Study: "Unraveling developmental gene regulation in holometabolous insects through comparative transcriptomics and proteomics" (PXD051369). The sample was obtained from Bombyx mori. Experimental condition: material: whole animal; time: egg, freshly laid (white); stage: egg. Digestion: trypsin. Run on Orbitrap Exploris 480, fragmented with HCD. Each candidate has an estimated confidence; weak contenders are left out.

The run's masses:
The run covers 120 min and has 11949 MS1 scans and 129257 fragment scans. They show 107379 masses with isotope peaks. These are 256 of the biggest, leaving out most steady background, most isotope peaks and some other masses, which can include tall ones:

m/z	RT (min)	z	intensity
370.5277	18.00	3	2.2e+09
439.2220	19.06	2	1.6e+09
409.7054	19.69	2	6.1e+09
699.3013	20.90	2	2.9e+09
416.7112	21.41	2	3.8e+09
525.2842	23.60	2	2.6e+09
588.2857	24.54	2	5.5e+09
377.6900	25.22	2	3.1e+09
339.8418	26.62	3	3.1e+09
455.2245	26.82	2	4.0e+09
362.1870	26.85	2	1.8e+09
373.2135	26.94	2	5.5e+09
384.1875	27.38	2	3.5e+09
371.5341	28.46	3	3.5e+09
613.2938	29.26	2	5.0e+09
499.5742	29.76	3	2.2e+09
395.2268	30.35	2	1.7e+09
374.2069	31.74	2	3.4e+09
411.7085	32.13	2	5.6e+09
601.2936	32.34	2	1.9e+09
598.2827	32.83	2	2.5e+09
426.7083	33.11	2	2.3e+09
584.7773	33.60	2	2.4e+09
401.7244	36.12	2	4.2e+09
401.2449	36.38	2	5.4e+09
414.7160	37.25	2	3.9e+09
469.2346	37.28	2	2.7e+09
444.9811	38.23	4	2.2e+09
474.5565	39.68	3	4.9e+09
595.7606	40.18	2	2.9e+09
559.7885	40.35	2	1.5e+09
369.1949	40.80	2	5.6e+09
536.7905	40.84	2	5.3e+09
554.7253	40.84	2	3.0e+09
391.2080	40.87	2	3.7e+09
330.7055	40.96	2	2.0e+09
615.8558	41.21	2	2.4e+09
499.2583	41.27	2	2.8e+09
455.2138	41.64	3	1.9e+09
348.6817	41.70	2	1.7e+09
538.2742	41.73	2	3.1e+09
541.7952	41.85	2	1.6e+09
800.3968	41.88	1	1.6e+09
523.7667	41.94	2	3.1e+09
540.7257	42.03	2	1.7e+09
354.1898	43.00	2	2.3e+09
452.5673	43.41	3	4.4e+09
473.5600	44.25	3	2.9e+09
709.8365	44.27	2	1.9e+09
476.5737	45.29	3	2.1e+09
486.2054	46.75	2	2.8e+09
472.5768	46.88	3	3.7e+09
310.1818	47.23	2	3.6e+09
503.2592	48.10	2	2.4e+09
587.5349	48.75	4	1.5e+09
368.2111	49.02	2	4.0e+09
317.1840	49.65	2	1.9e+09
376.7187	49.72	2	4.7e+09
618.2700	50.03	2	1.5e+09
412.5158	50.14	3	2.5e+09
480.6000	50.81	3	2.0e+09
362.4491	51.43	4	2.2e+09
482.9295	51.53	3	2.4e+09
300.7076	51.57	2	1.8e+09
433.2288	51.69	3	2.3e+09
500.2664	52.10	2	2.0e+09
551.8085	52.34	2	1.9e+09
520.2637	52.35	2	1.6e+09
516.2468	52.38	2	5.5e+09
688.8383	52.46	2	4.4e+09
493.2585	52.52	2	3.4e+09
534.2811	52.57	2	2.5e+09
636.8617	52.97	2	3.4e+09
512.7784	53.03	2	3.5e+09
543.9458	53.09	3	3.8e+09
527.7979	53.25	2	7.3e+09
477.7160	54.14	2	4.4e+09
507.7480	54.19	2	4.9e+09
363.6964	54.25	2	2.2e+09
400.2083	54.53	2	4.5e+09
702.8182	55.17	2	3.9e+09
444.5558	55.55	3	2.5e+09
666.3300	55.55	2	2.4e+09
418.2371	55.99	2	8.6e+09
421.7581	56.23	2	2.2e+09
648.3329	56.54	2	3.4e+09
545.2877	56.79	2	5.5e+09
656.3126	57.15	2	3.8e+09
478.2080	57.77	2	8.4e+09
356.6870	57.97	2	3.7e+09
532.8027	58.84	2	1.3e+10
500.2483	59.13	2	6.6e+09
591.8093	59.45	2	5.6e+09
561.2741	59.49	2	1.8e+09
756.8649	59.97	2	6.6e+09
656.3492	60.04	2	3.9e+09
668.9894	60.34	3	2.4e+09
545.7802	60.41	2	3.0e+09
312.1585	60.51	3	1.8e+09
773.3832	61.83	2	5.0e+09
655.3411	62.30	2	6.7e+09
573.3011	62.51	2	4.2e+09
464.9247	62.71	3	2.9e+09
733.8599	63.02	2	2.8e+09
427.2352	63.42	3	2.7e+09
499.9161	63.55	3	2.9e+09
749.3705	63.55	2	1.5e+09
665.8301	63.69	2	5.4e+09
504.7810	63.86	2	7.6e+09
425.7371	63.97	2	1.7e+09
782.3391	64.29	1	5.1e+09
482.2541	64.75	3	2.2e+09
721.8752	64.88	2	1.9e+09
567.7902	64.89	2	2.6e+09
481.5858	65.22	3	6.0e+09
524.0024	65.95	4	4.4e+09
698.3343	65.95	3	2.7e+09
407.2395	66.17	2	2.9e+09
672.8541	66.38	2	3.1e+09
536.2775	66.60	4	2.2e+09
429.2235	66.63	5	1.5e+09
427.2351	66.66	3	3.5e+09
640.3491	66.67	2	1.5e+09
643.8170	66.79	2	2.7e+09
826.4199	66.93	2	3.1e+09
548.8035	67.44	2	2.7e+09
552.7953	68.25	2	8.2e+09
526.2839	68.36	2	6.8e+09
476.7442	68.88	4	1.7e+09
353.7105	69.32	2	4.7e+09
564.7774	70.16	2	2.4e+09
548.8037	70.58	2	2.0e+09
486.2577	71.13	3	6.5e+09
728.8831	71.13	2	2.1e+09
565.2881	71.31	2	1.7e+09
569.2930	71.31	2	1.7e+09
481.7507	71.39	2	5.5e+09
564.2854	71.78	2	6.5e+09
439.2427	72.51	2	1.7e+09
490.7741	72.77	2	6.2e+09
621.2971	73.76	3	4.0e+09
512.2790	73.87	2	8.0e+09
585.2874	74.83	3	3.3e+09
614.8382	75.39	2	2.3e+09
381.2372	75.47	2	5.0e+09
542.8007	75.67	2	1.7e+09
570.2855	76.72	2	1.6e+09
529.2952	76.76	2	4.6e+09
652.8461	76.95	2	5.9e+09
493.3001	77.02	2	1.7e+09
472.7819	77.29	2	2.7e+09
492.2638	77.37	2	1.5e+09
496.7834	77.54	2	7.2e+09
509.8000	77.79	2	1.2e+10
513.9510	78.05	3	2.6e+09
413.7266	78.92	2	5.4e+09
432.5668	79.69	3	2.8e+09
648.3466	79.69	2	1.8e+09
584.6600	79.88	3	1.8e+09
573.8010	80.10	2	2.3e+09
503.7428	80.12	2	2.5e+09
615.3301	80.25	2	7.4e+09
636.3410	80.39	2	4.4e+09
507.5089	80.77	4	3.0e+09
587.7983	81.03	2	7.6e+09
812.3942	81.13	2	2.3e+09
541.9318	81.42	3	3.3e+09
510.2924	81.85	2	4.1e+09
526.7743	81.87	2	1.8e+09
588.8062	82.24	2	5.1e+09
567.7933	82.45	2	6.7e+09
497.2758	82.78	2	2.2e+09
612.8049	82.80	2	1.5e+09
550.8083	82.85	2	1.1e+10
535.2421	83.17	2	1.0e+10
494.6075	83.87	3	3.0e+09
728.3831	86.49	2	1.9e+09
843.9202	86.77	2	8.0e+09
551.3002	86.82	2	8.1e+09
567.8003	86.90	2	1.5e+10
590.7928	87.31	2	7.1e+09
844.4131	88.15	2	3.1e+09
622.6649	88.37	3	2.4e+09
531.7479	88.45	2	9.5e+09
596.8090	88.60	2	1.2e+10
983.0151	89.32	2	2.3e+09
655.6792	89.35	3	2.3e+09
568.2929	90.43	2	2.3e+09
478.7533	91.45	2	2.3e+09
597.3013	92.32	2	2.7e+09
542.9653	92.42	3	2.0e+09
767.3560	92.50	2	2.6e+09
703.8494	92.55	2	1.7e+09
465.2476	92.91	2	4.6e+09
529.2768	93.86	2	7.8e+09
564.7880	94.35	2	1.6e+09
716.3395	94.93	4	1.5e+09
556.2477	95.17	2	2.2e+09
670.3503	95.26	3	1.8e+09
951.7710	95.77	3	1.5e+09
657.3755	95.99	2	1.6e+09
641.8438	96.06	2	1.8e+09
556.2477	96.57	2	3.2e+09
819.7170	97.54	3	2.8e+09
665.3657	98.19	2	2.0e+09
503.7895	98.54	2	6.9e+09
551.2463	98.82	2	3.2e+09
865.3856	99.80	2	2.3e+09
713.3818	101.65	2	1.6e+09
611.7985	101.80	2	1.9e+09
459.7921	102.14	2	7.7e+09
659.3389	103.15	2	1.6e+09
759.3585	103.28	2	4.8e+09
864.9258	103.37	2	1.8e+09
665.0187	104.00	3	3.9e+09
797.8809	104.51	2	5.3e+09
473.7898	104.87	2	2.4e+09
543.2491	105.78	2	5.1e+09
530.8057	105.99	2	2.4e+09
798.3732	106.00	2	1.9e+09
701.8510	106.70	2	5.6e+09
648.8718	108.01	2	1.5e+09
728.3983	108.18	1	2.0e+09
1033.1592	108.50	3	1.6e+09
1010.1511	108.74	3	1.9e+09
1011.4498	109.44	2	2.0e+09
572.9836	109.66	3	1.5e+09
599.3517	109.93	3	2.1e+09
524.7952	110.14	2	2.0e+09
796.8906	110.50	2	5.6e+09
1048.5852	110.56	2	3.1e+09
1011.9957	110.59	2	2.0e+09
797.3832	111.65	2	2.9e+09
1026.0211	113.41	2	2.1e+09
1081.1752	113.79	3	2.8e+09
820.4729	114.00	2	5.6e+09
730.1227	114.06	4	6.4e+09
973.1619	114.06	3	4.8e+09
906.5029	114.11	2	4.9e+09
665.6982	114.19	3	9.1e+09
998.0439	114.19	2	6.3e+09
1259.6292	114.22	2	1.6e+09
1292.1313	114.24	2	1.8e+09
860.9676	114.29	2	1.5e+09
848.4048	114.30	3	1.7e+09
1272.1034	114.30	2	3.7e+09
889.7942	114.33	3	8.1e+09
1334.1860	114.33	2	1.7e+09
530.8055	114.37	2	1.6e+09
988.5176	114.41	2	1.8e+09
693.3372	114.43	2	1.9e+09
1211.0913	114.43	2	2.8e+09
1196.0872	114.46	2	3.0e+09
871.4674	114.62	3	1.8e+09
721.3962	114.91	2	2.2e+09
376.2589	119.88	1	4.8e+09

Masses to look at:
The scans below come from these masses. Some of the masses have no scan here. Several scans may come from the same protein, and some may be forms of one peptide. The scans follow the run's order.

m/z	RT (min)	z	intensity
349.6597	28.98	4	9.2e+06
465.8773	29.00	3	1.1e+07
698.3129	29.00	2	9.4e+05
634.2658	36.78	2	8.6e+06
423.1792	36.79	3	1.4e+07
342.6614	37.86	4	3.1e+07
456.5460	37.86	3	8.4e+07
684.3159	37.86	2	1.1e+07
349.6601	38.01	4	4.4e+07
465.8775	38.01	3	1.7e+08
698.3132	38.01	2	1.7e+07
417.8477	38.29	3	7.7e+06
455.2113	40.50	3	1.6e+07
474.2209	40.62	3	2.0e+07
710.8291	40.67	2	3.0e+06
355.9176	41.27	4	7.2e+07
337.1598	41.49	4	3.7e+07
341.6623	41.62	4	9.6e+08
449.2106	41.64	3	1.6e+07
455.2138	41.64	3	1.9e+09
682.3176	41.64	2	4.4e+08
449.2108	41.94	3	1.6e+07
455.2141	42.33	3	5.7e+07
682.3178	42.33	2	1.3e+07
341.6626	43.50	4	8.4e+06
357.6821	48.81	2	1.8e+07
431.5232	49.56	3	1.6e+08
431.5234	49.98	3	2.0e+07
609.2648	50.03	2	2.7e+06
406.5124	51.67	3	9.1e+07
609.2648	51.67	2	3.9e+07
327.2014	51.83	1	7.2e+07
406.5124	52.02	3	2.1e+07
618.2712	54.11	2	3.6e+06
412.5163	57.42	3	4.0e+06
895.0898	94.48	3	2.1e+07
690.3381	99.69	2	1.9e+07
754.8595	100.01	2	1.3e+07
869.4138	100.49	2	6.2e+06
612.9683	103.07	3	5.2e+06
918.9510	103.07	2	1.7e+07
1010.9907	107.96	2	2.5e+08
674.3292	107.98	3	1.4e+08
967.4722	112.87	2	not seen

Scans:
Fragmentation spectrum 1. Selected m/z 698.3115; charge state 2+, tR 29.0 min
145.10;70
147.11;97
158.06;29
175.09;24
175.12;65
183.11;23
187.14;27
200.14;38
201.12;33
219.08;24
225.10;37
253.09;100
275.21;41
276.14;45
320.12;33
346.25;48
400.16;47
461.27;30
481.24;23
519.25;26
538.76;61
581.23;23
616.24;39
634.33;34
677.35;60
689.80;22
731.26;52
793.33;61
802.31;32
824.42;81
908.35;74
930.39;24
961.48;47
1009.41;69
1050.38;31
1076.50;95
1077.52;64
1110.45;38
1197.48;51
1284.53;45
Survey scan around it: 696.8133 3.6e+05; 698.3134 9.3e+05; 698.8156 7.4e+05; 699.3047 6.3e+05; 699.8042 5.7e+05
Best match: TW[+31.9898]DHFTDDAKK - 90%
Protein: Egg-specific protein (693022, Q17219)
Matched peaks: y1+ = 147.11, y2+ = 275.21, b2+ = 320.12, y3+ = 346.25, int DHF = 400.16, y4+ = 461.27, y8++ = 481.24, y9++ = 538.76, y6+ = 677.35, prec-NH3++ = 689.80, b6-H2O+ = 802.31, y7+ = 824.42, y8+ = 961.48, b8+ = 1050.38, y9+ = 1076.50

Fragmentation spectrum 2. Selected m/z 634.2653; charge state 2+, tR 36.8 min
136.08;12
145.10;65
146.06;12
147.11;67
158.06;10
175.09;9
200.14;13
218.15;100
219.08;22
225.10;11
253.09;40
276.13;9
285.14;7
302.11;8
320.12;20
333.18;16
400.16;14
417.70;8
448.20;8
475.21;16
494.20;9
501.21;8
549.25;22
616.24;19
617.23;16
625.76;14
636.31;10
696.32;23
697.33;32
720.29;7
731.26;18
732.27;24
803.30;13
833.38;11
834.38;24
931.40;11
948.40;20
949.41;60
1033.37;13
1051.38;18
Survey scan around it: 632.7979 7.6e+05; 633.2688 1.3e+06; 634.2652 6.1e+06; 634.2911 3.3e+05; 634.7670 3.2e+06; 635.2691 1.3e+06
Against scan 1, this peptide measures about 128.09 Da lighter. The peaks in common include scan 1's b2+ and y1+. Shifted by that mass: scan 1's y3+ to 218.15 (y2+ here), y4+ to 333.18 (y3+ here), y6+ to 549.25 (y5+ here), y7+ to 696.32 (y6+ here), y8+ to 833.38 (y7+ here).
Best match: TW[+31.9898]DHFTDDAK - 90%
Protein: Egg-specific protein (693022, Q17219)
Matched peaks: y1+ = 147.11, y2-H2O+ = 200.14, y2+ = 218.15, b2-H2O+ = 302.11, b2+ = 320.12, y3+ = 333.18, int DHF = 400.16, y4+ = 448.20, int DHFT = 501.21, y5+ = 549.25, y6+ = 696.32, y7+ = 833.38, y8+ = 948.40

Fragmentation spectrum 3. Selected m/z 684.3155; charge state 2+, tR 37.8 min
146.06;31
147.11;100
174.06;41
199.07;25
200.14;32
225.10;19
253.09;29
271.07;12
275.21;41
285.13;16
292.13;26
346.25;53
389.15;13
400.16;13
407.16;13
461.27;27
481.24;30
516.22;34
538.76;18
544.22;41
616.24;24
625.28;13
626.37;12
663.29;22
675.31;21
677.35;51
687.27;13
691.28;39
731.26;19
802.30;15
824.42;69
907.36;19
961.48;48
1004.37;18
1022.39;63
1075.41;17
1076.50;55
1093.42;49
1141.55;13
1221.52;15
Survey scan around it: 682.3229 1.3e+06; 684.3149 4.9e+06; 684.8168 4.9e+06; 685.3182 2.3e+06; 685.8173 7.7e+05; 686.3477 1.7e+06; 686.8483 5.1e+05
Compared with scan 1, the neutral mass is about 27.99 Da lighter. The peaks in common include that scan's y3+, y4+, y6+, y7+, y8+, y8++, y9+ and y9++. Shifted by that mass: that scan's b2+ to 292.13, b8+ to 1022.39.
Best match: TW[+3.9949]DHFTDDAKK - 90%
Protein: Egg-specific protein (693022, Q17219)
Matched peaks: y1+ = 147.11, int AK = 200.14, int DH-CO = 225.10, int DH = 253.09, y2+ = 275.21, int HF = 285.13, b2+ = 292.13, y3+ = 346.25, b3-H2O+ = 389.15, int DHF = 400.16, b3+ = 407.16, y4+ = 461.27, y8++ = 481.24, a4+ = 516.22, y9++ = 538.76, b4+ = 544.22, y10-NH3++ = 625.28, a5+ = 663.29, prec-H2O++ = 675.31, y6+ = 677.35, b5+ = 691.28, y7+ = 824.42, b7+ = 907.36, y8+ = 961.48, b8-H2O+ = 1004.37, b8+ = 1022.39, b9-H2O+ = 1075.41, y9+ = 1076.50, b9+ = 1093.42, b10+ = 1221.52

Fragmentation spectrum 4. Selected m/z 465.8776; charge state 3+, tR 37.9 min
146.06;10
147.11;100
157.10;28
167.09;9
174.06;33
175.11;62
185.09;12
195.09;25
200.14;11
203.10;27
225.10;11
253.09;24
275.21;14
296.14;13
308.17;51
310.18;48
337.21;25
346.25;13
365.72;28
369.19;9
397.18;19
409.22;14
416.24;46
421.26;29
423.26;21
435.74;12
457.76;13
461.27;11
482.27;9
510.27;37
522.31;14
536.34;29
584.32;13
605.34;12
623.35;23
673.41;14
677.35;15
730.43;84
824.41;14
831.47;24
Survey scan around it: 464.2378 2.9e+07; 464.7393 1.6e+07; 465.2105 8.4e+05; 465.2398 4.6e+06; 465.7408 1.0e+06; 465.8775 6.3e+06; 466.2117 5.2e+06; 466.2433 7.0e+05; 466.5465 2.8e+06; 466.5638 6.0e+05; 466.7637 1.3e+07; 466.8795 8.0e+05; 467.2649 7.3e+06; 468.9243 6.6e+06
The same neutral mass as scan 1, in a different charge state, but 9 min later. The peaks in common include scan 1's y1+, y2+, y3+, y4+, y6+ and y7+.
Best match: TW[+31.9898]DHFTDDAKK - 85%
Protein: Egg-specific protein (693022, Q17219)
Matched peaks: y1+ = 147.11, y2+ = 275.21, y3+ = 346.25, y4+ = 461.27, y6+ = 677.35, y7+ = 824.41

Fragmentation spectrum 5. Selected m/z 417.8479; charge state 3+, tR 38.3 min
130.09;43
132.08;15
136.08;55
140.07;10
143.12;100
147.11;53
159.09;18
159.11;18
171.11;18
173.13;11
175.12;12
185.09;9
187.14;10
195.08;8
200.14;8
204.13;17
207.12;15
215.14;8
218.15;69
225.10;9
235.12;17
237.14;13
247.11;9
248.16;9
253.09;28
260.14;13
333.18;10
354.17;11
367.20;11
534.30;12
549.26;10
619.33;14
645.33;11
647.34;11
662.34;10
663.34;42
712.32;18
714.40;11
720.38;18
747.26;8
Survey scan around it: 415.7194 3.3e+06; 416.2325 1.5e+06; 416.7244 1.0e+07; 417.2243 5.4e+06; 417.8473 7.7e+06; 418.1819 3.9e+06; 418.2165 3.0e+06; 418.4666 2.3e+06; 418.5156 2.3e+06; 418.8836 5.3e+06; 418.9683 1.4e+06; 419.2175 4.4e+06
Best match: TW[+15.9949]DHFTDDAK - 15%; TWDH[+15.9949]FTDDAK - 10%
Protein: Egg-specific protein (693022, Q17219), if the peptide is right
Matched peaks, taking the likeliest candidate: y1-NH3+ = 130.09, y1+ = 147.11, immonium W = 159.09, y2-H2O+ = 200.14, y2+ = 218.15, y3+ = 333.18, y5+ = 549.26

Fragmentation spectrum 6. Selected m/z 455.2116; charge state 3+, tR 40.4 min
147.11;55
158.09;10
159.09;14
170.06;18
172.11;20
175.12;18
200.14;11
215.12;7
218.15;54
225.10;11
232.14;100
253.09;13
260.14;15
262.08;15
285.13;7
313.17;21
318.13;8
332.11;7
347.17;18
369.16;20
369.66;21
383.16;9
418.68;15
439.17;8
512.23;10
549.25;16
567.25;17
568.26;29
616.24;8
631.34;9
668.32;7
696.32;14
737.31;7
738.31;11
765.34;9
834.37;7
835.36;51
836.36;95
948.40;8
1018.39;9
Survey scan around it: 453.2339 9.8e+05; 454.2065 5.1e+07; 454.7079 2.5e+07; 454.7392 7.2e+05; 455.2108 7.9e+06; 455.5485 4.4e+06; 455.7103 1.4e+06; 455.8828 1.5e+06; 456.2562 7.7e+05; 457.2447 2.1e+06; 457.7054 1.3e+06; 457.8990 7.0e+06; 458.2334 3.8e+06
Relative to scan 2, this peptide measures about 96.10 Da heavier. Shared peaks include scan 2's y1+, y2+, y5+, y6+ and y8+.
Best match: KTWDHFTDDAK - 90%
Protein: Egg-specific protein (693022, Q17219)
Matched peaks: y1+ = 147.11, immonium W = 159.09, y2-H2O+ = 200.14, y2+ = 218.15, int TDD = 332.11, int WDH = 439.17, y5+ = 549.25, b5+ = 668.32, y6+ = 696.32, y8+ = 948.40

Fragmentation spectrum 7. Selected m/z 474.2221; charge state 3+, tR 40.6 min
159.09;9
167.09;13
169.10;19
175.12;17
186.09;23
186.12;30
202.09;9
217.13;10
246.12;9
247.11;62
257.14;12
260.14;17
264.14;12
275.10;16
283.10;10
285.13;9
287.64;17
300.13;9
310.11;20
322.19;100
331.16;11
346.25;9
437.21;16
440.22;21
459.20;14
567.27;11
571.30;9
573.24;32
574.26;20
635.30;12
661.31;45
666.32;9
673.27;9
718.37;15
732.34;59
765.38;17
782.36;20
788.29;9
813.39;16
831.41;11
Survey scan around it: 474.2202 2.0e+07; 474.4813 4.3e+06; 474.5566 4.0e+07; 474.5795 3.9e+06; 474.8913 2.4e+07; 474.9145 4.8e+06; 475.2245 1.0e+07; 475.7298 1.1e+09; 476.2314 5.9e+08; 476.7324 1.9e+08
Best match: TWDH[+57.0215]FTDDAKK - 25%
Protein: Egg-specific protein (693022, Q17219), if the peptide is right
Matched peaks: immonium W = 159.09, a2+ = 260.14, y3+ = 346.25, y9++ = 567.27

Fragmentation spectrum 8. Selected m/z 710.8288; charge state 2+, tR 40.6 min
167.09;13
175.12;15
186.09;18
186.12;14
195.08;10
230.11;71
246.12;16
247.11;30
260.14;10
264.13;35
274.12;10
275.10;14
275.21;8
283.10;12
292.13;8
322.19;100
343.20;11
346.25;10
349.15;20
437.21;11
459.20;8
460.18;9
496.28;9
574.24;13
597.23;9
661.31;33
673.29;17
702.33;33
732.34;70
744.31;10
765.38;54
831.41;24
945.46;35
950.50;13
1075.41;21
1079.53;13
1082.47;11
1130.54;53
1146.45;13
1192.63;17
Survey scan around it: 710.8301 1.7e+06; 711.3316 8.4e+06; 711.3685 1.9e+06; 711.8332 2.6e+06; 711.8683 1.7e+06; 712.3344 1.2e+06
Best match: [+57.0215]-TWDHFTDDAKK - 30%
Protein: Egg-specific protein (693022, Q17219), if the peptide is right
Matched peaks: y2+ = 275.21, y3+ = 346.25, b3+ = 460.18, b5+ = 744.31, b8+ = 1075.41, b9+ = 1146.45

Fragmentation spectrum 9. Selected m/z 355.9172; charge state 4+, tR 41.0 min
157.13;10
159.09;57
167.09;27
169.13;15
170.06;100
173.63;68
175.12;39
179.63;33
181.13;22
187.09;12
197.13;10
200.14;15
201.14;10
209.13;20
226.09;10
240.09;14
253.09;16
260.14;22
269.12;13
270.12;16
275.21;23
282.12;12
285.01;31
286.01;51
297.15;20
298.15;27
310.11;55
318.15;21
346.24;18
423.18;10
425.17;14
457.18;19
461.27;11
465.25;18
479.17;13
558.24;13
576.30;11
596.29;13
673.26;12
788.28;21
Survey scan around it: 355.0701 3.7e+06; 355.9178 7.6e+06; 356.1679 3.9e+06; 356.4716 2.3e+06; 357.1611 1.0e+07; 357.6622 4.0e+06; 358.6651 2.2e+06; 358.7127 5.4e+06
Best match: TWDH[+57.0215]FTDDAKK - 20%; [+57.0215]-TWDHFTDDAKK - 10%
Protein: Egg-specific protein (693022, Q17219), if the peptide is right
Matched peaks, taking the likeliest candidate: immonium W = 159.09, y3++ = 173.63, a2+ = 260.14, y2+ = 275.21, y3+ = 346.24, b6++ = 423.18, int DH[+57.0215]F = 457.18, y4+ = 461.27, y5+ = 576.30

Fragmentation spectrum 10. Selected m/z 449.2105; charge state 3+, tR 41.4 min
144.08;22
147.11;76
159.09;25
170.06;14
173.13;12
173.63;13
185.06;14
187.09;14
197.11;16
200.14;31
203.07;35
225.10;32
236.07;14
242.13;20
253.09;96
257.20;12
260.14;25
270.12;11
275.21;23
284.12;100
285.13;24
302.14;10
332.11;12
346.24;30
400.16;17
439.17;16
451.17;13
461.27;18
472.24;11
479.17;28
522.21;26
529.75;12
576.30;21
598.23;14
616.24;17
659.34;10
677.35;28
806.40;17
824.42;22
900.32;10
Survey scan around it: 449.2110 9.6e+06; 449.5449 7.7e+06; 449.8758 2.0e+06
Best match: no confident match

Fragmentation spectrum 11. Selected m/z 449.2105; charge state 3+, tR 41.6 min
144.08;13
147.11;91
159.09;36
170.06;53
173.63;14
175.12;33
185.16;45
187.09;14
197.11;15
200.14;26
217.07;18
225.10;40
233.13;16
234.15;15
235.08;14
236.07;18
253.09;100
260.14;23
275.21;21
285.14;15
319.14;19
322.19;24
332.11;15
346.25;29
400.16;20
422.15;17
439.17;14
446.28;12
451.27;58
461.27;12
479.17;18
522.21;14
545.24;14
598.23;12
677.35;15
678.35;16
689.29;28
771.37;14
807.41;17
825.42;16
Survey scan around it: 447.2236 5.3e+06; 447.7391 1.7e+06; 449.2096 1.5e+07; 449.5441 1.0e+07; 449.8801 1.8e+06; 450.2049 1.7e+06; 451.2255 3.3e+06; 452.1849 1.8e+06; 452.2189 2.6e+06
Against scan 3, this peptide measures about 22.01 Da lighter. Recurring here: scan 3's y1+, y2+, y3+, y4+ and y6+. Shifted by that mass: scan 3's b4+ to 522.21.
Best match: TWD[-18.0106]HFTDDAKK - 50%; T[-18.0106]WDHFTDDAKK - 35%
Protein: Egg-specific protein (693022, Q17219)
Matched peaks, taking the likeliest candidate: y1+ = 147.11, immonium W = 159.09, y3++ = 173.63, a2+ = 260.14, y2+ = 275.21, int TDD = 332.11, y3+ = 346.25, y4+ = 461.27, b4+ = 522.21, y6+ = 677.35

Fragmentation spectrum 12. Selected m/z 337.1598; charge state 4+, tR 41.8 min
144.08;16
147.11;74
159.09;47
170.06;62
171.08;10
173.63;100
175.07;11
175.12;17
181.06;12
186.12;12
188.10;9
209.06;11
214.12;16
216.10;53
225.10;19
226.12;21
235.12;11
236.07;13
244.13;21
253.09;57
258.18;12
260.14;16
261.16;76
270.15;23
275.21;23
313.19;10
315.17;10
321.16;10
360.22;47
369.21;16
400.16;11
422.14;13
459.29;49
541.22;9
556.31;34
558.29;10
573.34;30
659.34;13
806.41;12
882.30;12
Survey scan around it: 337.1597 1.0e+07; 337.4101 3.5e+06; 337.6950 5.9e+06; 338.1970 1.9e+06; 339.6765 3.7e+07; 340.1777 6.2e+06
Best match: TWDHFTD[-18.0106]DAKK - 40%; TWDHFTDD[-18.0106]AKK - 35%; TWDHFT[-18.0106]DDAKK - 10%
Protein: Egg-specific protein (693022, Q17219)
Matched peaks, taking the likeliest candidate: y1+ = 147.11, immonium W = 159.09, y3++ = 173.63, y2-NH3+ = 258.18, a2+ = 260.14, y2+ = 275.21, int DAK = 315.17, int DHF = 400.16, y5+ = 558.29, y6+ = 659.34, y7+ = 806.41

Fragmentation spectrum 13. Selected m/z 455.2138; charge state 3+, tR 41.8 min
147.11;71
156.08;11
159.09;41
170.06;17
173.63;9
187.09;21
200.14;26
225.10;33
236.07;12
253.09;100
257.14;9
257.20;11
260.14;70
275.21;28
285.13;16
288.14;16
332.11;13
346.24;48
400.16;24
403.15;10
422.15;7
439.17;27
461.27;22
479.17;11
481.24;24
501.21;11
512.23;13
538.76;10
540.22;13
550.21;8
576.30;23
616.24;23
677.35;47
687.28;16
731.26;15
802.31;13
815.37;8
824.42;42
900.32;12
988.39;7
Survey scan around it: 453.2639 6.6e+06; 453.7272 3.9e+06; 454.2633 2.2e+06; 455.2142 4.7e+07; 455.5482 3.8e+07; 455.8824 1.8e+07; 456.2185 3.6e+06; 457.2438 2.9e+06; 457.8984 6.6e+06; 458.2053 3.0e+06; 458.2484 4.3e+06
Compared with scan 3, this peptide measures about 4.00 Da lighter. Recurring here: that scan's y1+, y2+, y3+, y4+, y6+, y7+, y8++ and y9++. Shifted by that mass: that scan's b2+ to 288.14, b4+ to 540.22, b5+ to 687.28.
Best match: TWDHFTDDAKK - 99%
Protein: Egg-specific protein (693022, Q17219)
Matched peaks: y1+ = 147.11, immonium W = 159.09, y3++ = 173.63, int AK = 200.14, int DH-CO = 225.10, int DH = 253.09, int HF-CO = 257.14, y2-H2O+ = 257.20, a2+ = 260.14, y2+ = 275.21, int HF = 285.13, b2+ = 288.14, int TDD = 332.11, y3+ = 346.24, int DHF = 400.16, int TDDA = 403.15, int WDH = 439.17, y4+ = 461.27, y8++ = 481.24, int DHFT = 501.21, a4+ = 512.23, y9++ = 538.76, b4+ = 540.22, y5+ = 576.30, y6+ = 677.35, b5+ = 687.28, y7+ = 824.42

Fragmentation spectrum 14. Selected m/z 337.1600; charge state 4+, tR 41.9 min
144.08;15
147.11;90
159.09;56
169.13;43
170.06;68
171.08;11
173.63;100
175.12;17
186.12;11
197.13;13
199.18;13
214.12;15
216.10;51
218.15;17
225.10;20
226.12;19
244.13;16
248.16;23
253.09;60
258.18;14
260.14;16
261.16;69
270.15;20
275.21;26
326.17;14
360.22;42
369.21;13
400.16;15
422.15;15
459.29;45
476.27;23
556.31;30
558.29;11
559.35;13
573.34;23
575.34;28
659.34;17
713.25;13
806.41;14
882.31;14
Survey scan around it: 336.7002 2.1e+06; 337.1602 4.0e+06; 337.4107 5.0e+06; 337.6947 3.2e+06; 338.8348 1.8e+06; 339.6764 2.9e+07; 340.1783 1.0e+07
Best match: TWDHFTD[-18.0106]DAKK - 40%; TWDHFTDD[-18.0106]AKK - 35%; TWDHFT[-18.0106]DDAKK - 10%
Protein: Egg-specific protein (693022, Q17219)
Matched peaks, taking the likeliest candidate: y1+ = 147.11, immonium W = 159.09, y3++ = 173.63, y2-NH3+ = 258.18, a2+ = 260.14, y2+ = 275.21, int DHF = 400.16, y5+ = 558.29, y6+ = 659.34, y7+ = 806.41

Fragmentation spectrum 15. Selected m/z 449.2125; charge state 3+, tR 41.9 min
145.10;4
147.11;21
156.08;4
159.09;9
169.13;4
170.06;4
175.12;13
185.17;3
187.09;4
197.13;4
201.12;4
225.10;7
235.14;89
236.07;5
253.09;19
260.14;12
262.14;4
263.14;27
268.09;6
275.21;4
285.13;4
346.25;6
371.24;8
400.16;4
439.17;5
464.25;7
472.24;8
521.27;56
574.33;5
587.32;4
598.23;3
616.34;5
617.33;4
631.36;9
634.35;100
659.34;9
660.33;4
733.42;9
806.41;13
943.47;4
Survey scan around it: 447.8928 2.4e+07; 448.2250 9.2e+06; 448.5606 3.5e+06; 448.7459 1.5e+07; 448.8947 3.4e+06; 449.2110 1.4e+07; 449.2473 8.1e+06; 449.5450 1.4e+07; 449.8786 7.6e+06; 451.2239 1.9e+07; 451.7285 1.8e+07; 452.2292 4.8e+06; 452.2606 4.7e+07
Best match: TWDHFTDD[-18.0106]AKK - 35%; TWDHFTD[-18.0106]DAKK - 30%; TWDHFT[-18.0106]DDAKK - 25%
Protein: Egg-specific protein (693022, Q17219)
Matched peaks, taking the likeliest candidate: y1+ = 147.11, immonium W = 159.09, a2+ = 260.14, y2+ = 275.21, y3+ = 346.25, y8++ = 472.24, y6+ = 659.34, y7+ = 806.41, y8+ = 943.47

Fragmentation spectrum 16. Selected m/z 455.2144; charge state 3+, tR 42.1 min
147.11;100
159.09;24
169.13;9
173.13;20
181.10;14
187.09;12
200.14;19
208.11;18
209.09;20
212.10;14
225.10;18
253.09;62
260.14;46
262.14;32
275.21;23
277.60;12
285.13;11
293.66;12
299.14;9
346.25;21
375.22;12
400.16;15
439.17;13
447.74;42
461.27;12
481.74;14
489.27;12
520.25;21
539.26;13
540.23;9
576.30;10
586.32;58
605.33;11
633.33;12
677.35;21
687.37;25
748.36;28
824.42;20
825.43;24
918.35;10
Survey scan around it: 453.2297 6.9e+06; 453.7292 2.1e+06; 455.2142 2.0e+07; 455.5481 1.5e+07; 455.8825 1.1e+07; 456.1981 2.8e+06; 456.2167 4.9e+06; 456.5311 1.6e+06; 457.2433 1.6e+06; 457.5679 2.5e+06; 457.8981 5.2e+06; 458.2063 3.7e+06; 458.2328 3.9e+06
The same precursor as scan 13 and at about the same time. Recurring here: scan 13's b4+, y1+, y2+, y3+, y4+, y5+, y6+ and y7+.
Best match: TWDHFTDDAKK - 99%
Protein: Egg-specific protein (693022, Q17219)
Matched peaks: y1+ = 147.11, immonium W = 159.09, a2+ = 260.14, y2+ = 275.21, y3+ = 346.25, int DHF = 400.16, int WDH = 439.17, y4+ = 461.27, b4+ = 540.23, y5+ = 576.30, y6+ = 677.35, y7+ = 824.42

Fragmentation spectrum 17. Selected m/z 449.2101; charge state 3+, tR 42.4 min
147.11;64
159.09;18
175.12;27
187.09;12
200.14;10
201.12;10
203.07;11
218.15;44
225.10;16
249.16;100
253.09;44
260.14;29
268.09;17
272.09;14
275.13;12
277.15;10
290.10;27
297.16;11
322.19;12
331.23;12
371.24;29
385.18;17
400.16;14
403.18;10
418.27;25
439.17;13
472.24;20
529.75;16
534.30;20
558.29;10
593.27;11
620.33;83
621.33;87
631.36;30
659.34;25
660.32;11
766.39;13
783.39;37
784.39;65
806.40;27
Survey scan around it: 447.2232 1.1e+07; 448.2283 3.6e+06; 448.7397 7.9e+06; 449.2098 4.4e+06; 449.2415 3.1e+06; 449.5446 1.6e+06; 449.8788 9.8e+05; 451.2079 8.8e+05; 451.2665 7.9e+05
Best match: TWDHFTDD[-18.0106]AKK - 40%; TWDHFTD[-18.0106]DAKK - 40%; TWDHFT[-18.0106]DDAKK - 5%
Protein: Egg-specific protein (693022, Q17219)
Matched peaks, taking the likeliest candidate: y1+ = 147.11, immonium W = 159.09, a2+ = 260.14, y8++ = 472.24, y9++ = 529.75, y5+ = 558.29, y6+ = 659.34, y7+ = 806.40

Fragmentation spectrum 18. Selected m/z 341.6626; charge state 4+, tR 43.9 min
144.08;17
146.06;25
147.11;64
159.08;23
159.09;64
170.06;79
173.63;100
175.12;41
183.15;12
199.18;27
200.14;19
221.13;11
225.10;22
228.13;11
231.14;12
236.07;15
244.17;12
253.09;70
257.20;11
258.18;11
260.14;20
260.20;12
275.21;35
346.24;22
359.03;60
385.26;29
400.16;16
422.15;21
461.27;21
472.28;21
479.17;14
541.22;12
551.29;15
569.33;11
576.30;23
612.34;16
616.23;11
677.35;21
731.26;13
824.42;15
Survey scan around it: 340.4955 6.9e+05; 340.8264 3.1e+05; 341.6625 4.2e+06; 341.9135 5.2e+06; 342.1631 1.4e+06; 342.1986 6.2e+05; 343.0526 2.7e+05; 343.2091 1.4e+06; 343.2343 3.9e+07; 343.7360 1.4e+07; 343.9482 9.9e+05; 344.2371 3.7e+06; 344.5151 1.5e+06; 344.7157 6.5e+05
The same neutral mass as scan 16, in a different charge state, but 2 min later. Shared peaks include scan 16's y1+, y2+, y3+, y4+, y5+, y6+ and y7+.
Best match: TWDHFTDDAKK - 99%
Protein: Egg-specific protein (693022, Q17219)
Matched peaks: y1+ = 147.11, immonium W = 159.09, y3++ = 173.63, y4++ = 231.14, y2-H2O+ = 257.20, y2-NH3+ = 258.18, a2+ = 260.14, y2+ = 275.21, y3+ = 346.24, int DHF = 400.16, y4+ = 461.27, y5+ = 576.30, y6+ = 677.35, y7+ = 824.42

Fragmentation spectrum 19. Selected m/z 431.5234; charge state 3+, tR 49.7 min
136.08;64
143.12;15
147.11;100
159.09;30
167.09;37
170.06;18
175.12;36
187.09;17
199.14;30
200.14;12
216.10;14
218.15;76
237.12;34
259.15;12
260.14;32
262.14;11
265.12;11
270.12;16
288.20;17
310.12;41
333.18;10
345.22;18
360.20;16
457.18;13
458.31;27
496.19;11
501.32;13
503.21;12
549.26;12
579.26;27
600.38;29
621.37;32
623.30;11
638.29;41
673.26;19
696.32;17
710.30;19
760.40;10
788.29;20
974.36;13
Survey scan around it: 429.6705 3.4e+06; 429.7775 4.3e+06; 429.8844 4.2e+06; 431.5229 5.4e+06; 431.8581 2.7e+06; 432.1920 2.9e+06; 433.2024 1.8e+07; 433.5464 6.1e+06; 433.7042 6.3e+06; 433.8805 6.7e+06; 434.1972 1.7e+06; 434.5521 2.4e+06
Against scan 2, the neutral mass is about 25.03 Da heavier. Shared peaks include scan 2's y1+, y2+, y3+, y5+ and y6+.
Best match: TWDH[+57.0215]FTDDAK - 55%; [+57.0215]-TWDHFTDDAK - 10%; TWD[+57.0215]HFTDDAK - 10%
Protein: Egg-specific protein (693022, Q17219), if the peptide is right
Matched peaks, taking the likeliest candidate: y1+ = 147.11, immonium W = 159.09, y3++ = 167.09, y2-H2O+ = 200.14, y4-NH3++ = 216.10, y2+ = 218.15, a2+ = 260.14, b2-H2O+ = 270.12, y3+ = 333.18, int DH[+57.0215]F = 457.18, int WDH[+57.0215] = 496.19, y8++ = 503.21, y5+ = 549.26, y6+ = 696.32

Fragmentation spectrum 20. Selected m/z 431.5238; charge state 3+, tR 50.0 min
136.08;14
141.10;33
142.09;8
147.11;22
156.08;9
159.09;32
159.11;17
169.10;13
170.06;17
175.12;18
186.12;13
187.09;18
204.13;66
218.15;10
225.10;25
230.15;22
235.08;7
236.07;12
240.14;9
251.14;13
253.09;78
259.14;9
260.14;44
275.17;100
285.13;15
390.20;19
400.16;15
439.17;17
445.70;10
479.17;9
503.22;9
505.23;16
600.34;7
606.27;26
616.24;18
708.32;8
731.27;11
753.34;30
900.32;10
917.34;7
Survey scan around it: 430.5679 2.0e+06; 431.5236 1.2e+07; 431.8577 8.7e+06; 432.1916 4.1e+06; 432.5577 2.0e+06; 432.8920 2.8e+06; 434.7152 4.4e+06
Against scan 13, this peptide measures about 71.07 Da lighter. Shifted by that mass: scan 13's y2+ to 204.13 (y1+ here), y3+ to 275.17 (y2+ here), y4+ to 390.20 (y3+ here), y5+ to 505.23 (y4+ here), y6+ to 606.27 (y5+ here).
Best match: TWDHFTDDAK[+57.0215] - 55%; TWDHFTDD[+57.0215]AK - 15%
Protein: Egg-specific protein (693022, Q17219), if the peptide is right
Matched peaks, taking the likeliest candidate: immonium W = 159.09, y1-H2O+ = 186.12, y3-NH3++ = 187.09, y1+ = 204.13, int DH-CO = 225.10, int DH = 253.09, a2+ = 260.14, y2+ = 275.17, int HF = 285.13, y3+ = 390.20, int DHF = 400.16, int WDH = 439.17, y7++ = 445.70, int FTDD = 479.17, y8++ = 503.22, y4+ = 505.23, y5+ = 606.27, y6+ = 753.34

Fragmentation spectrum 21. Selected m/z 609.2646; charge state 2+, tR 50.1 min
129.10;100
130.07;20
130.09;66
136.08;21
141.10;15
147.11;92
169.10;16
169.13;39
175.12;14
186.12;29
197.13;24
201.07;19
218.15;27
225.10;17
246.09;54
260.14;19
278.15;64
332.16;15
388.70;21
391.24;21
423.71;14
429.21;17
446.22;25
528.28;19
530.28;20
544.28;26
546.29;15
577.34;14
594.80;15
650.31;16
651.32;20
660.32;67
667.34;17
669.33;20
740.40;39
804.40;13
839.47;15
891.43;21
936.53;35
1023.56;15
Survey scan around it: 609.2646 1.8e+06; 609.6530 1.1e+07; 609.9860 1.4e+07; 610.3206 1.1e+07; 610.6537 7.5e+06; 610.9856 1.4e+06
Best match: no confident match

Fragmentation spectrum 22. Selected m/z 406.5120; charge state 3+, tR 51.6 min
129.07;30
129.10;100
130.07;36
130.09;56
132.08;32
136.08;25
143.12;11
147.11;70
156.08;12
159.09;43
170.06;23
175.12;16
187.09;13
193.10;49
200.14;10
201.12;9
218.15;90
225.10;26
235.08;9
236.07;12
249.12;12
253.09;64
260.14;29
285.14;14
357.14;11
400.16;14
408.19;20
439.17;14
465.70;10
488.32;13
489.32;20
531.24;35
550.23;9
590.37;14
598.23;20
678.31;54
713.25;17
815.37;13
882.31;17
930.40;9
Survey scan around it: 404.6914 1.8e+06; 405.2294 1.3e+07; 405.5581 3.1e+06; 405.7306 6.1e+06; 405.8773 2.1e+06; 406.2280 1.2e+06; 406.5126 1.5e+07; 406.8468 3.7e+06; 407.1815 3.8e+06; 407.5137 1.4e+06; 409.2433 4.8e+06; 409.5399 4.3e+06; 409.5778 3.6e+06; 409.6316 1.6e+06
Best match: TWDHFTD[-18.0106]DAK - 35%; TWDHFTDD[-18.0106]AK - 30%; TWDHFT[-18.0106]DDAK - 25%
Protein: Egg-specific protein (693022, Q17219)
Matched peaks, taking the likeliest candidate: y1-H2O+ = 129.10, y1-NH3+ = 130.09, y1+ = 147.11, immonium W = 159.09, y2-H2O+ = 200.14, y2-NH3+ = 201.12, y2+ = 218.15, int DH-CO = 225.10, int FT = 249.12, int DH = 253.09, a2+ = 260.14, int HF = 285.14, int DHF = 400.16, y7++ = 408.19, int WDH = 439.17, y8++ = 465.70, y5+ = 531.24, y9-NH3++ = 550.23, y6+ = 678.31, y7+ = 815.37, y8+ = 930.40

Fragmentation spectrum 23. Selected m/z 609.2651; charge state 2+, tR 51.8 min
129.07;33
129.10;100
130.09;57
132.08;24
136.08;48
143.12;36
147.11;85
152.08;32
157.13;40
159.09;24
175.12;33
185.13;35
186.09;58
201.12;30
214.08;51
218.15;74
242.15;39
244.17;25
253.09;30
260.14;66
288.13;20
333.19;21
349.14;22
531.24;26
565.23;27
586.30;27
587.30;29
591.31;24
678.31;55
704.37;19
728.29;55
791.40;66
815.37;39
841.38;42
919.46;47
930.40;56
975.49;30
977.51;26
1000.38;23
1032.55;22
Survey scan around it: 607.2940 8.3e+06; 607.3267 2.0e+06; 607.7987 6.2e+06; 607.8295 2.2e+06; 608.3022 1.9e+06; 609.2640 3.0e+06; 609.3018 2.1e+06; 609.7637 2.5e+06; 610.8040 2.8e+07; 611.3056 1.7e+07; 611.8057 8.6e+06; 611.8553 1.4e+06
Best match: TWDHFTD[-18.0106]DAK - 40%; TWDHFT[-18.0106]DDAK - 30%; TWDHFTDD[-18.0106]AK - 20%
Protein: Egg-specific protein (693022, Q17219)
Matched peaks, taking the likeliest candidate: y1-H2O+ = 129.10, y1-NH3+ = 130.09, y1+ = 147.11, immonium W = 159.09, y2-NH3+ = 201.12, y2+ = 218.15, a2+ = 260.14, b2+ = 288.13, y5+ = 531.24, y6+ = 678.31, y7+ = 815.37, y8+ = 930.40, b8+ = 1000.38

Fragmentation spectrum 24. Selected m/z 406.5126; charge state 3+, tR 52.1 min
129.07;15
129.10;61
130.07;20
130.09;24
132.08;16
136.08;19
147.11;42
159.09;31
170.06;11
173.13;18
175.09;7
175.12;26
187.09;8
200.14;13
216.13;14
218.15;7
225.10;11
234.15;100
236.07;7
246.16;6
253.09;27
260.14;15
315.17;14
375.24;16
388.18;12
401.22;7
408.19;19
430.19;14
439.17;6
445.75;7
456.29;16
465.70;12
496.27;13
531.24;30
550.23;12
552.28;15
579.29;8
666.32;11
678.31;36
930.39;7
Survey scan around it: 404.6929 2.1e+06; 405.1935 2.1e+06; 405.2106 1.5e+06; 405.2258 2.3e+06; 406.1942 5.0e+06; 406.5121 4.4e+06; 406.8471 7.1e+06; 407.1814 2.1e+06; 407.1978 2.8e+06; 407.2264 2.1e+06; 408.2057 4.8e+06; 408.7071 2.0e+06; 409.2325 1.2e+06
Relative to scan 13, this peptide measures about 146.10 Da lighter. Shared peaks include that scan's y1+. Shifted by that mass, divided by the ion's charge: that scan's y4+ to 315.17 (y3+ here), y6+ to 531.24 (y5+ here), y7+ to 678.31 (y6+ here), y8++ to 408.19 (y7++ here), y9++ to 465.70 (y8++ here).
Best match: TWDHFTDD[-18.0106]AK - 80%; TWDHFTD[-18.0106]DAK - 10%
Protein: Egg-specific protein (693022, Q17219)
Matched peaks, taking the likeliest candidate: y1-H2O+ = 129.10, y1-NH3+ = 130.09, y1+ = 147.11, immonium W = 159.09, y2-H2O+ = 200.14, y2+ = 218.15, a2+ = 260.14, y3+ = 315.17, y7++ = 408.19, int WDH = 439.17, y8++ = 465.70, y5+ = 531.24, y9-NH3++ = 550.23, y6+ = 678.31, y8+ = 930.39

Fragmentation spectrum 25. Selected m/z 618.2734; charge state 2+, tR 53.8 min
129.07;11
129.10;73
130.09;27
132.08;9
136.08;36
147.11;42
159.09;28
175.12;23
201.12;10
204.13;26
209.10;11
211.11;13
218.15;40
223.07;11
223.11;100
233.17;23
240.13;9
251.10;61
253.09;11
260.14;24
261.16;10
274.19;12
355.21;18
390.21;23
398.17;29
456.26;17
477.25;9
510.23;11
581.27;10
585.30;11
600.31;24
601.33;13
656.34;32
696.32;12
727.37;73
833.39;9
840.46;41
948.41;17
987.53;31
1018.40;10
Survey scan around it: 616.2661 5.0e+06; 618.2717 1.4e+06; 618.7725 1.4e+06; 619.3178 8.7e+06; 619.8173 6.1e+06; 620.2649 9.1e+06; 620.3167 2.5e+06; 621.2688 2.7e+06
Relative to scan 2, the neutral mass is about 31.98 Da lighter. The peaks in common include scan 2's y1+, y2+, y6+, y7+ and y8+.
Best match: TWDHFTDDAK - 99%
Protein: Egg-specific protein (693022, Q17219)
Matched peaks: y1-H2O+ = 129.10, y1-NH3+ = 130.09, y1+ = 147.11, immonium W = 159.09, y2-NH3+ = 201.12, y2+ = 218.15, a2+ = 260.14, y6+ = 696.32, y7+ = 833.39, y8+ = 948.41, b8+ = 1018.40

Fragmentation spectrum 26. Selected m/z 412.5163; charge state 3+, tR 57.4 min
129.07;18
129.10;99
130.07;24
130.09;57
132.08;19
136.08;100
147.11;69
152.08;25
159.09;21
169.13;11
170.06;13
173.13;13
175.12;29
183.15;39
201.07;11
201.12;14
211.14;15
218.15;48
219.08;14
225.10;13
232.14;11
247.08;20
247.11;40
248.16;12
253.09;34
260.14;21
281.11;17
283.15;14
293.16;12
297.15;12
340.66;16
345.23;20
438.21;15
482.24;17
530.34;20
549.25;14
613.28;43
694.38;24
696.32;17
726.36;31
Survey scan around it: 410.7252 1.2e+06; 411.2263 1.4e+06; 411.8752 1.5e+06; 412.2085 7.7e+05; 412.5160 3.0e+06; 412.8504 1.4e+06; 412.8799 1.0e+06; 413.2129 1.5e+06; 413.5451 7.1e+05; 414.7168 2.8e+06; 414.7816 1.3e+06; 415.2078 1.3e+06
The same neutral mass as scan 25, at another charge, but 4 min later. Shared peaks include scan 25's y1+, y2+ and y6+.
Best match: TWDHFTDDAK - 90%
Protein: Egg-specific protein (693022, Q17219)
Matched peaks: y1-H2O+ = 129.10, y1-NH3+ = 130.09, y1+ = 147.11, immonium W = 159.09, y2-NH3+ = 201.12, y2+ = 218.15, a2+ = 260.14, y5+ = 549.25, y6+ = 696.32

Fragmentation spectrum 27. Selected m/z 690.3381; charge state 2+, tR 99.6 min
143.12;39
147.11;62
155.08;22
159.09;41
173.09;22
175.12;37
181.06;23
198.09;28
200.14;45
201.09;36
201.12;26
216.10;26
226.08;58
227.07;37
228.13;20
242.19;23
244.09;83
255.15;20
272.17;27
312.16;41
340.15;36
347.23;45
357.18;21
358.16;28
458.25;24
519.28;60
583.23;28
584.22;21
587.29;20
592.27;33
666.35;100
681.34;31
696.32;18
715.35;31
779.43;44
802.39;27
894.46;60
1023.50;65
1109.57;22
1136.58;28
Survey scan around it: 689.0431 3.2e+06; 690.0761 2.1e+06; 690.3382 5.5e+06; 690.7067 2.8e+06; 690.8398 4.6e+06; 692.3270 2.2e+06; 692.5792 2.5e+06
Best match: QDIEDIFGDSLK - 99%
Protein: Egg-specific protein (693022, Q17219)
Matched peaks: y1+ = 147.11, int SL = 201.12, a2+ = 216.10, b2-H2O+ = 226.08, b2-NH3+ = 227.07, y2-H2O+ = 242.19, b2+ = 244.09, b3-NH3+ = 340.15, y3+ = 347.23, b3+ = 357.18, int DIE = 358.16, y5+ = 519.28, b5-H2O+ = 583.23, b5-NH3+ = 584.22, y6+ = 666.35, prec-H2O++ = 681.34, b6-H2O+ = 696.32, y7+ = 779.43, y8+ = 894.46, y9+ = 1023.50, y10+ = 1136.58

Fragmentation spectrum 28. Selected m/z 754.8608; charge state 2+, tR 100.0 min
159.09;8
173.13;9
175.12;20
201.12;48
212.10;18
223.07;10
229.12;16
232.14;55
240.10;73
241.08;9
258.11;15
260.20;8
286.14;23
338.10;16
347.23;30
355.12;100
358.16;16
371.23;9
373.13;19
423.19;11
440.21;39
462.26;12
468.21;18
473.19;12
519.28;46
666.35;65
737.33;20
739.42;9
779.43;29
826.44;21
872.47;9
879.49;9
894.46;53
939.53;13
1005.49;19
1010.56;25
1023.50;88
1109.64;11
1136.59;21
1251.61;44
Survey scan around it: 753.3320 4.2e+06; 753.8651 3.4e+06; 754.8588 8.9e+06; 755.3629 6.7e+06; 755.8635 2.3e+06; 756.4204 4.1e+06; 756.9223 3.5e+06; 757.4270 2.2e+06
Relative to scan 27, the neutral mass is about 129.05 Da heavier. The peaks in common include scan 27's y3+, y5+, y6+, y7+, y8+, y9+ and y10+. Moved by the same mass: scan 27's b2+ to 373.13 (b3+ here).
Best match: EQDIEDIFGDSLK - 99%
Protein: Egg-specific protein (693022, Q17219)
Matched peaks: int SL-CO = 173.13, int SL = 201.12, int DI = 229.12, b2-H2O+ = 240.10, b2+ = 258.11, y2+ = 260.20, y3+ = 347.23, b3-H2O+ = 355.12, int DIE = 358.16, b3+ = 373.13, y4+ = 462.26, b4-H2O+ = 468.21, int DIED = 473.19, y5+ = 519.28, y6+ = 666.35, y7+ = 779.43, y8+ = 894.46, y9-H2O+ = 1005.49, y9+ = 1023.50, y10+ = 1136.59, y11+ = 1251.61

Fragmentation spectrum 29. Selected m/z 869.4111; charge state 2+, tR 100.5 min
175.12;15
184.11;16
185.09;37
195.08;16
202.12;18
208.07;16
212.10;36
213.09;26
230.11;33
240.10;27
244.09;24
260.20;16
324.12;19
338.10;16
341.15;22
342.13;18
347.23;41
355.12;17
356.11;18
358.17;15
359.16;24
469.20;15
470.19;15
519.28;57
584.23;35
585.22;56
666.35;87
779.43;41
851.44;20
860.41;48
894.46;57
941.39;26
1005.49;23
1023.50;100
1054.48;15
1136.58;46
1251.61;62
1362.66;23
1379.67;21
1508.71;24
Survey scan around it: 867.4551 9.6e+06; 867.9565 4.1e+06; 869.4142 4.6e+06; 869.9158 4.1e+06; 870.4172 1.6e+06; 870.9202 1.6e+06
Relative to scan 28, the neutral mass is about 229.10 Da heavier. The peaks in common include scan 28's y3+, y5+, y6+, y7+, y8+, y9+, y10+ and y11+.
Best match: QTEQDIEDIFGDSLK - 99%
Protein: Egg-specific protein (693022, Q17219)
Matched peaks: a2+ = 202.12, b2-H2O+ = 212.10, b2-NH3+ = 213.09, b2+ = 230.11, int QD = 244.09, y2+ = 260.20, b3-H2O+ = 341.15, b3-NH3+ = 342.13, y3+ = 347.23, b3+ = 359.16, b4-H2O+ = 469.20, b4-NH3+ = 470.19, y5+ = 519.28, b5-H2O+ = 584.23, b5-NH3+ = 585.22, y6+ = 666.35, y7+ = 779.43, prec-H2O++ = 860.41, y8+ = 894.46, b8-H2O+ = 941.39, y9-H2O+ = 1005.49, y9+ = 1023.50, b9-H2O+ = 1054.48, y10+ = 1136.58, y11+ = 1251.61, y12+ = 1379.67, y13+ = 1508.71

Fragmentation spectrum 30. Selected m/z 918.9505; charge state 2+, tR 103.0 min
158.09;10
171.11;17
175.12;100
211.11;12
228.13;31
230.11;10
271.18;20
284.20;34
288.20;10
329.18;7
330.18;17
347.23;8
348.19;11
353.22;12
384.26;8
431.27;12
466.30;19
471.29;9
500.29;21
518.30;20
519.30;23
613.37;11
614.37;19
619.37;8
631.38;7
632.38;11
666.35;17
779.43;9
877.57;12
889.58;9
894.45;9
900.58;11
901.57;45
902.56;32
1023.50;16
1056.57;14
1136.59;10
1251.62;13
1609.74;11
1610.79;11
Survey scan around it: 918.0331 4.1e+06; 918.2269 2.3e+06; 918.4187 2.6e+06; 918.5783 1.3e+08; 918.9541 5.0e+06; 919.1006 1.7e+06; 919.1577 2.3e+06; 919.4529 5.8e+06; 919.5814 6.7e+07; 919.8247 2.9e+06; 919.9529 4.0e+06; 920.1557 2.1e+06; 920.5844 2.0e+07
Relative to scan 29, the neutral mass is about 99.08 Da heavier. Recurring here: that scan's y3+, y6+, y7+, y8+, y9+, y10+ and y11+.
Best match: VQTEQDIEDIFGDSLK - 99%
Protein: Egg-specific protein (693022, Q17219)
Matched peaks: b2-NH3+ = 211.11, b2+ = 228.13, b3+ = 329.18, y3+ = 347.23, y6+ = 666.35, y7+ = 779.43, y8+ = 894.45, y9+ = 1023.50, y10+ = 1136.59, y11+ = 1251.62, y14+ = 1609.74

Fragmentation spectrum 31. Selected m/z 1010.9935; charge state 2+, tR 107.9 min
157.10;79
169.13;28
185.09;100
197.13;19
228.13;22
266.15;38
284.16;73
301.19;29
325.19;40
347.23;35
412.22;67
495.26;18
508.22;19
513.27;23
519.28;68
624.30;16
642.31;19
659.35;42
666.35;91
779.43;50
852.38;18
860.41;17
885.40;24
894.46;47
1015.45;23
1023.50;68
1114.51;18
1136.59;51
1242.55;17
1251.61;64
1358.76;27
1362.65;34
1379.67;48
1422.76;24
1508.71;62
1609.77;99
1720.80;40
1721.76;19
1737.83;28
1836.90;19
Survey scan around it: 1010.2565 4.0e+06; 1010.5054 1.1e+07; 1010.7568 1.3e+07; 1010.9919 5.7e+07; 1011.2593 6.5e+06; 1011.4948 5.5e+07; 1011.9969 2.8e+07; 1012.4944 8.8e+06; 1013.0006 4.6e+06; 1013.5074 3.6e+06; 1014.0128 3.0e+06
Relative to scan 30, the neutral mass is about 184.09 Da heavier. Recurring here: scan 30's y3+, y6+, y7+, y8+, y9+, y10+, y11+ and y14+. Shifted by that mass: scan 30's b2+ to 412.22 (b4+ here), b3+ to 513.27 (b5+ here).
Best match: SPVQTEQDIEDIFGDSLK - 99%
Protein: Egg-specific protein (693022, Q17219)
Matched peaks: a2+ = 157.10, int PV-CO = 169.13, b2+ = 185.09, int PV = 197.13, int VQ = 228.13, b3-H2O+ = 266.15, b3+ = 284.16, int PVQ = 325.19, y3+ = 347.23, b4+ = 412.22, b5-H2O+ = 495.26, b5+ = 513.27, y5+ = 519.28, b6-H2O+ = 624.30, b6+ = 642.31, y6+ = 666.35, y7+ = 779.43, y15-H2O++ = 860.41, b8+ = 885.40, y8+ = 894.46, y9+ = 1023.50, y10+ = 1136.59, b11+ = 1242.55, y11+ = 1251.61, y12-NH3+ = 1362.65, y12+ = 1379.67, y13+ = 1508.71, y14+ = 1609.77, y15-NH3+ = 1720.80, y15+ = 1737.83, y16+ = 1836.90

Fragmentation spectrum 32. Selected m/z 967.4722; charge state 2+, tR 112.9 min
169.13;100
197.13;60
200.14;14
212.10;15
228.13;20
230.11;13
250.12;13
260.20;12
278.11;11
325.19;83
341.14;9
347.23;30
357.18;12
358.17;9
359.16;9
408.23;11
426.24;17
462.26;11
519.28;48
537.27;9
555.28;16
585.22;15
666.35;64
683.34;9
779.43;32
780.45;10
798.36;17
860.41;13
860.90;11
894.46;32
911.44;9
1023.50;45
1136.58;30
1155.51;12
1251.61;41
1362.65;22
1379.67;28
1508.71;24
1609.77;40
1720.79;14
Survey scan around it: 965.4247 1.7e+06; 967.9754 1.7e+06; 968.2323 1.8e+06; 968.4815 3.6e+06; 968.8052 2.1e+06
Against scan 31, the neutral mass is about 87.04 Da lighter. Shared peaks include that scan's y7+, y8+, y9+, y10+, y11+, y12+, y13+ and y14+. Shifted by that mass: scan 31's b5+ to 426.24 (b4+ here), b6+ to 555.28 (b5+ here), b8+ to 798.36 (b7+ here), b11+ to 1155.51 (b10+ here).
Best match: PVQTEQDIEDIFGDSLK - 99%
Protein: Egg-specific protein (693022, Q17219)
Matched peaks: a2+ = 169.13, b2+ = 197.13, int VQ-CO = 200.14, int QT-H2O = 212.10, int VQ = 228.13, int QT = 230.11, y2+ = 260.20, b3+ = 325.19, y3+ = 347.23, int QDI = 357.18, b4-H2O+ = 408.23, b4+ = 426.24, y4+ = 462.26, y5+ = 519.28, b5-H2O+ = 537.27, b5+ = 555.28, y6+ = 666.35, b6+ = 683.34, y7+ = 779.43, b7+ = 798.36, y15-H2O++ = 860.41, y15-NH3++ = 860.90, y8+ = 894.46, b8+ = 911.44, y9+ = 1023.50, y10+ = 1136.58, b10+ = 1155.51, y11+ = 1251.61, y12-NH3+ = 1362.65, y12+ = 1379.67, y13+ = 1508.71, y14+ = 1609.77, y15-NH3+ = 1720.79

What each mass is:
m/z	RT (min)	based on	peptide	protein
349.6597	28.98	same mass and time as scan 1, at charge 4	TW[+31.9898]DHFTDDAKK	Egg-specific protein (Q17219)
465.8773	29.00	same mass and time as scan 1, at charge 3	TW[+31.9898]DHFTDDAKK	Egg-specific protein (Q17219)
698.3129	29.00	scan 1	TW[+31.9898]DHFTDDAKK	Egg-specific protein (Q17219)
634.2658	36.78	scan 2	TW[+31.9898]DHFTDDAK	Egg-specific protein (Q17219)
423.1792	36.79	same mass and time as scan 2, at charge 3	TW[+31.9898]DHFTDDAK	Egg-specific protein (Q17219)
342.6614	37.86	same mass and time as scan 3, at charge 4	TW[+3.9949]DHFTDDAKK	Egg-specific protein (Q17219)
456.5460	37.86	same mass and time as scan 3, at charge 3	TW[+3.9949]DHFTDDAKK	Egg-specific protein (Q17219)
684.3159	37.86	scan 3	TW[+3.9949]DHFTDDAKK	Egg-specific protein (Q17219)
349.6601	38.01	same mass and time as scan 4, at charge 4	TW[+31.9898]DHFTDDAKK	Egg-specific protein (Q17219)
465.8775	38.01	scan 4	TW[+31.9898]DHFTDDAKK	Egg-specific protein (Q17219)
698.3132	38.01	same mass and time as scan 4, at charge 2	TW[+31.9898]DHFTDDAKK	Egg-specific protein (Q17219)
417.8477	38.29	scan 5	TW[+15.9949]DHFTDDAK (only a guess)	Egg-specific protein (Q17219), if the peptide is right
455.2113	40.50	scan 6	KTWDHFTDDAK	Egg-specific protein (Q17219)
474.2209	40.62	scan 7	TWDH[+57.0215]FTDDAKK (only a guess)	Egg-specific protein (Q17219), if the peptide is right
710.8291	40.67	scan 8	[+57.0215]-TWDHFTDDAKK (only a guess)	Egg-specific protein (Q17219), if the peptide is right
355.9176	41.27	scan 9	TWDH[+57.0215]FTDDAKK (only a guess)	Egg-specific protein (Q17219), if the peptide is right
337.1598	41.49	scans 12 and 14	TWDHFTD[-18.0106]DAKK (site uncertain)	Egg-specific protein (Q17219)
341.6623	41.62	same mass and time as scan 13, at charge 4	TWDHFTDDAKK	Egg-specific protein (Q17219)
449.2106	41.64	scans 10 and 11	TWD[-18.0106]HFTDDAKK (site uncertain)	Egg-specific protein (Q17219)
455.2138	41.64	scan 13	TWDHFTDDAKK	Egg-specific protein (Q17219)
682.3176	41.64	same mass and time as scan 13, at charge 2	TWDHFTDDAKK	Egg-specific protein (Q17219)
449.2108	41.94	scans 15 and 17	TWDHFTDD[-18.0106]AKK (site uncertain)	Egg-specific protein (Q17219)
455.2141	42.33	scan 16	TWDHFTDDAKK	Egg-specific protein (Q17219)
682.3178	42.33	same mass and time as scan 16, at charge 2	TWDHFTDDAKK	Egg-specific protein (Q17219)
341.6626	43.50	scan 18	TWDHFTDDAKK	Egg-specific protein (Q17219)
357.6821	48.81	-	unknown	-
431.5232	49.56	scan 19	TWDH[+57.0215]FTDDAK (uncertain)	Egg-specific protein (Q17219), if the peptide is right
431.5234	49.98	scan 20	TWDHFTDDAK[+57.0215] (uncertain)	Egg-specific protein (Q17219), if the peptide is right
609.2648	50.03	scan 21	unknown	-
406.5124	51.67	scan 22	TWDHFTD[-18.0106]DAK (site uncertain)	Egg-specific protein (Q17219)
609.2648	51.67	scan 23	TWDHFTD[-18.0106]DAK (site uncertain)	Egg-specific protein (Q17219)
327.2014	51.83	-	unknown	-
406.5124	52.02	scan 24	TWDHFTDD[-18.0106]AK (site uncertain)	Egg-specific protein (Q17219)
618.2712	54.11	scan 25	TWDHFTDDAK	Egg-specific protein (Q17219)
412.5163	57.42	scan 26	TWDHFTDDAK	Egg-specific protein (Q17219)
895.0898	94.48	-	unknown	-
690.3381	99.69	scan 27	QDIEDIFGDSLK	Egg-specific protein (Q17219)
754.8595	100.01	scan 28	EQDIEDIFGDSLK	Egg-specific protein (Q17219)
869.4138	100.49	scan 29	QTEQDIEDIFGDSLK	Egg-specific protein (Q17219)
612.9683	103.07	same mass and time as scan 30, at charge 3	VQTEQDIEDIFGDSLK	Egg-specific protein (Q17219)
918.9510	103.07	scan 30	VQTEQDIEDIFGDSLK	Egg-specific protein (Q17219)
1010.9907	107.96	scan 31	SPVQTEQDIEDIFGDSLK	Egg-specific protein (Q17219)
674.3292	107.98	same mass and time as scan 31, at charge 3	SPVQTEQDIEDIFGDSLK	Egg-specific protein (Q17219)
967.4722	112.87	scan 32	PVQTEQDIEDIFGDSLK	Egg-specific protein (Q17219)

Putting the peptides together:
- Scans 1, 2, 3, 4, 6, 11, 12, 13, 14, 15, 16, 17, 18, 22, 23, 24, 25, 26, 27, 28, 29, 30, 31 and 32: 9 peptides of Egg-specific protein (693022, Q17219). These scans cover residues 142-170 of its 559 residues. Scans 5, 7, 8, 9, 19 and 20 may belong here too.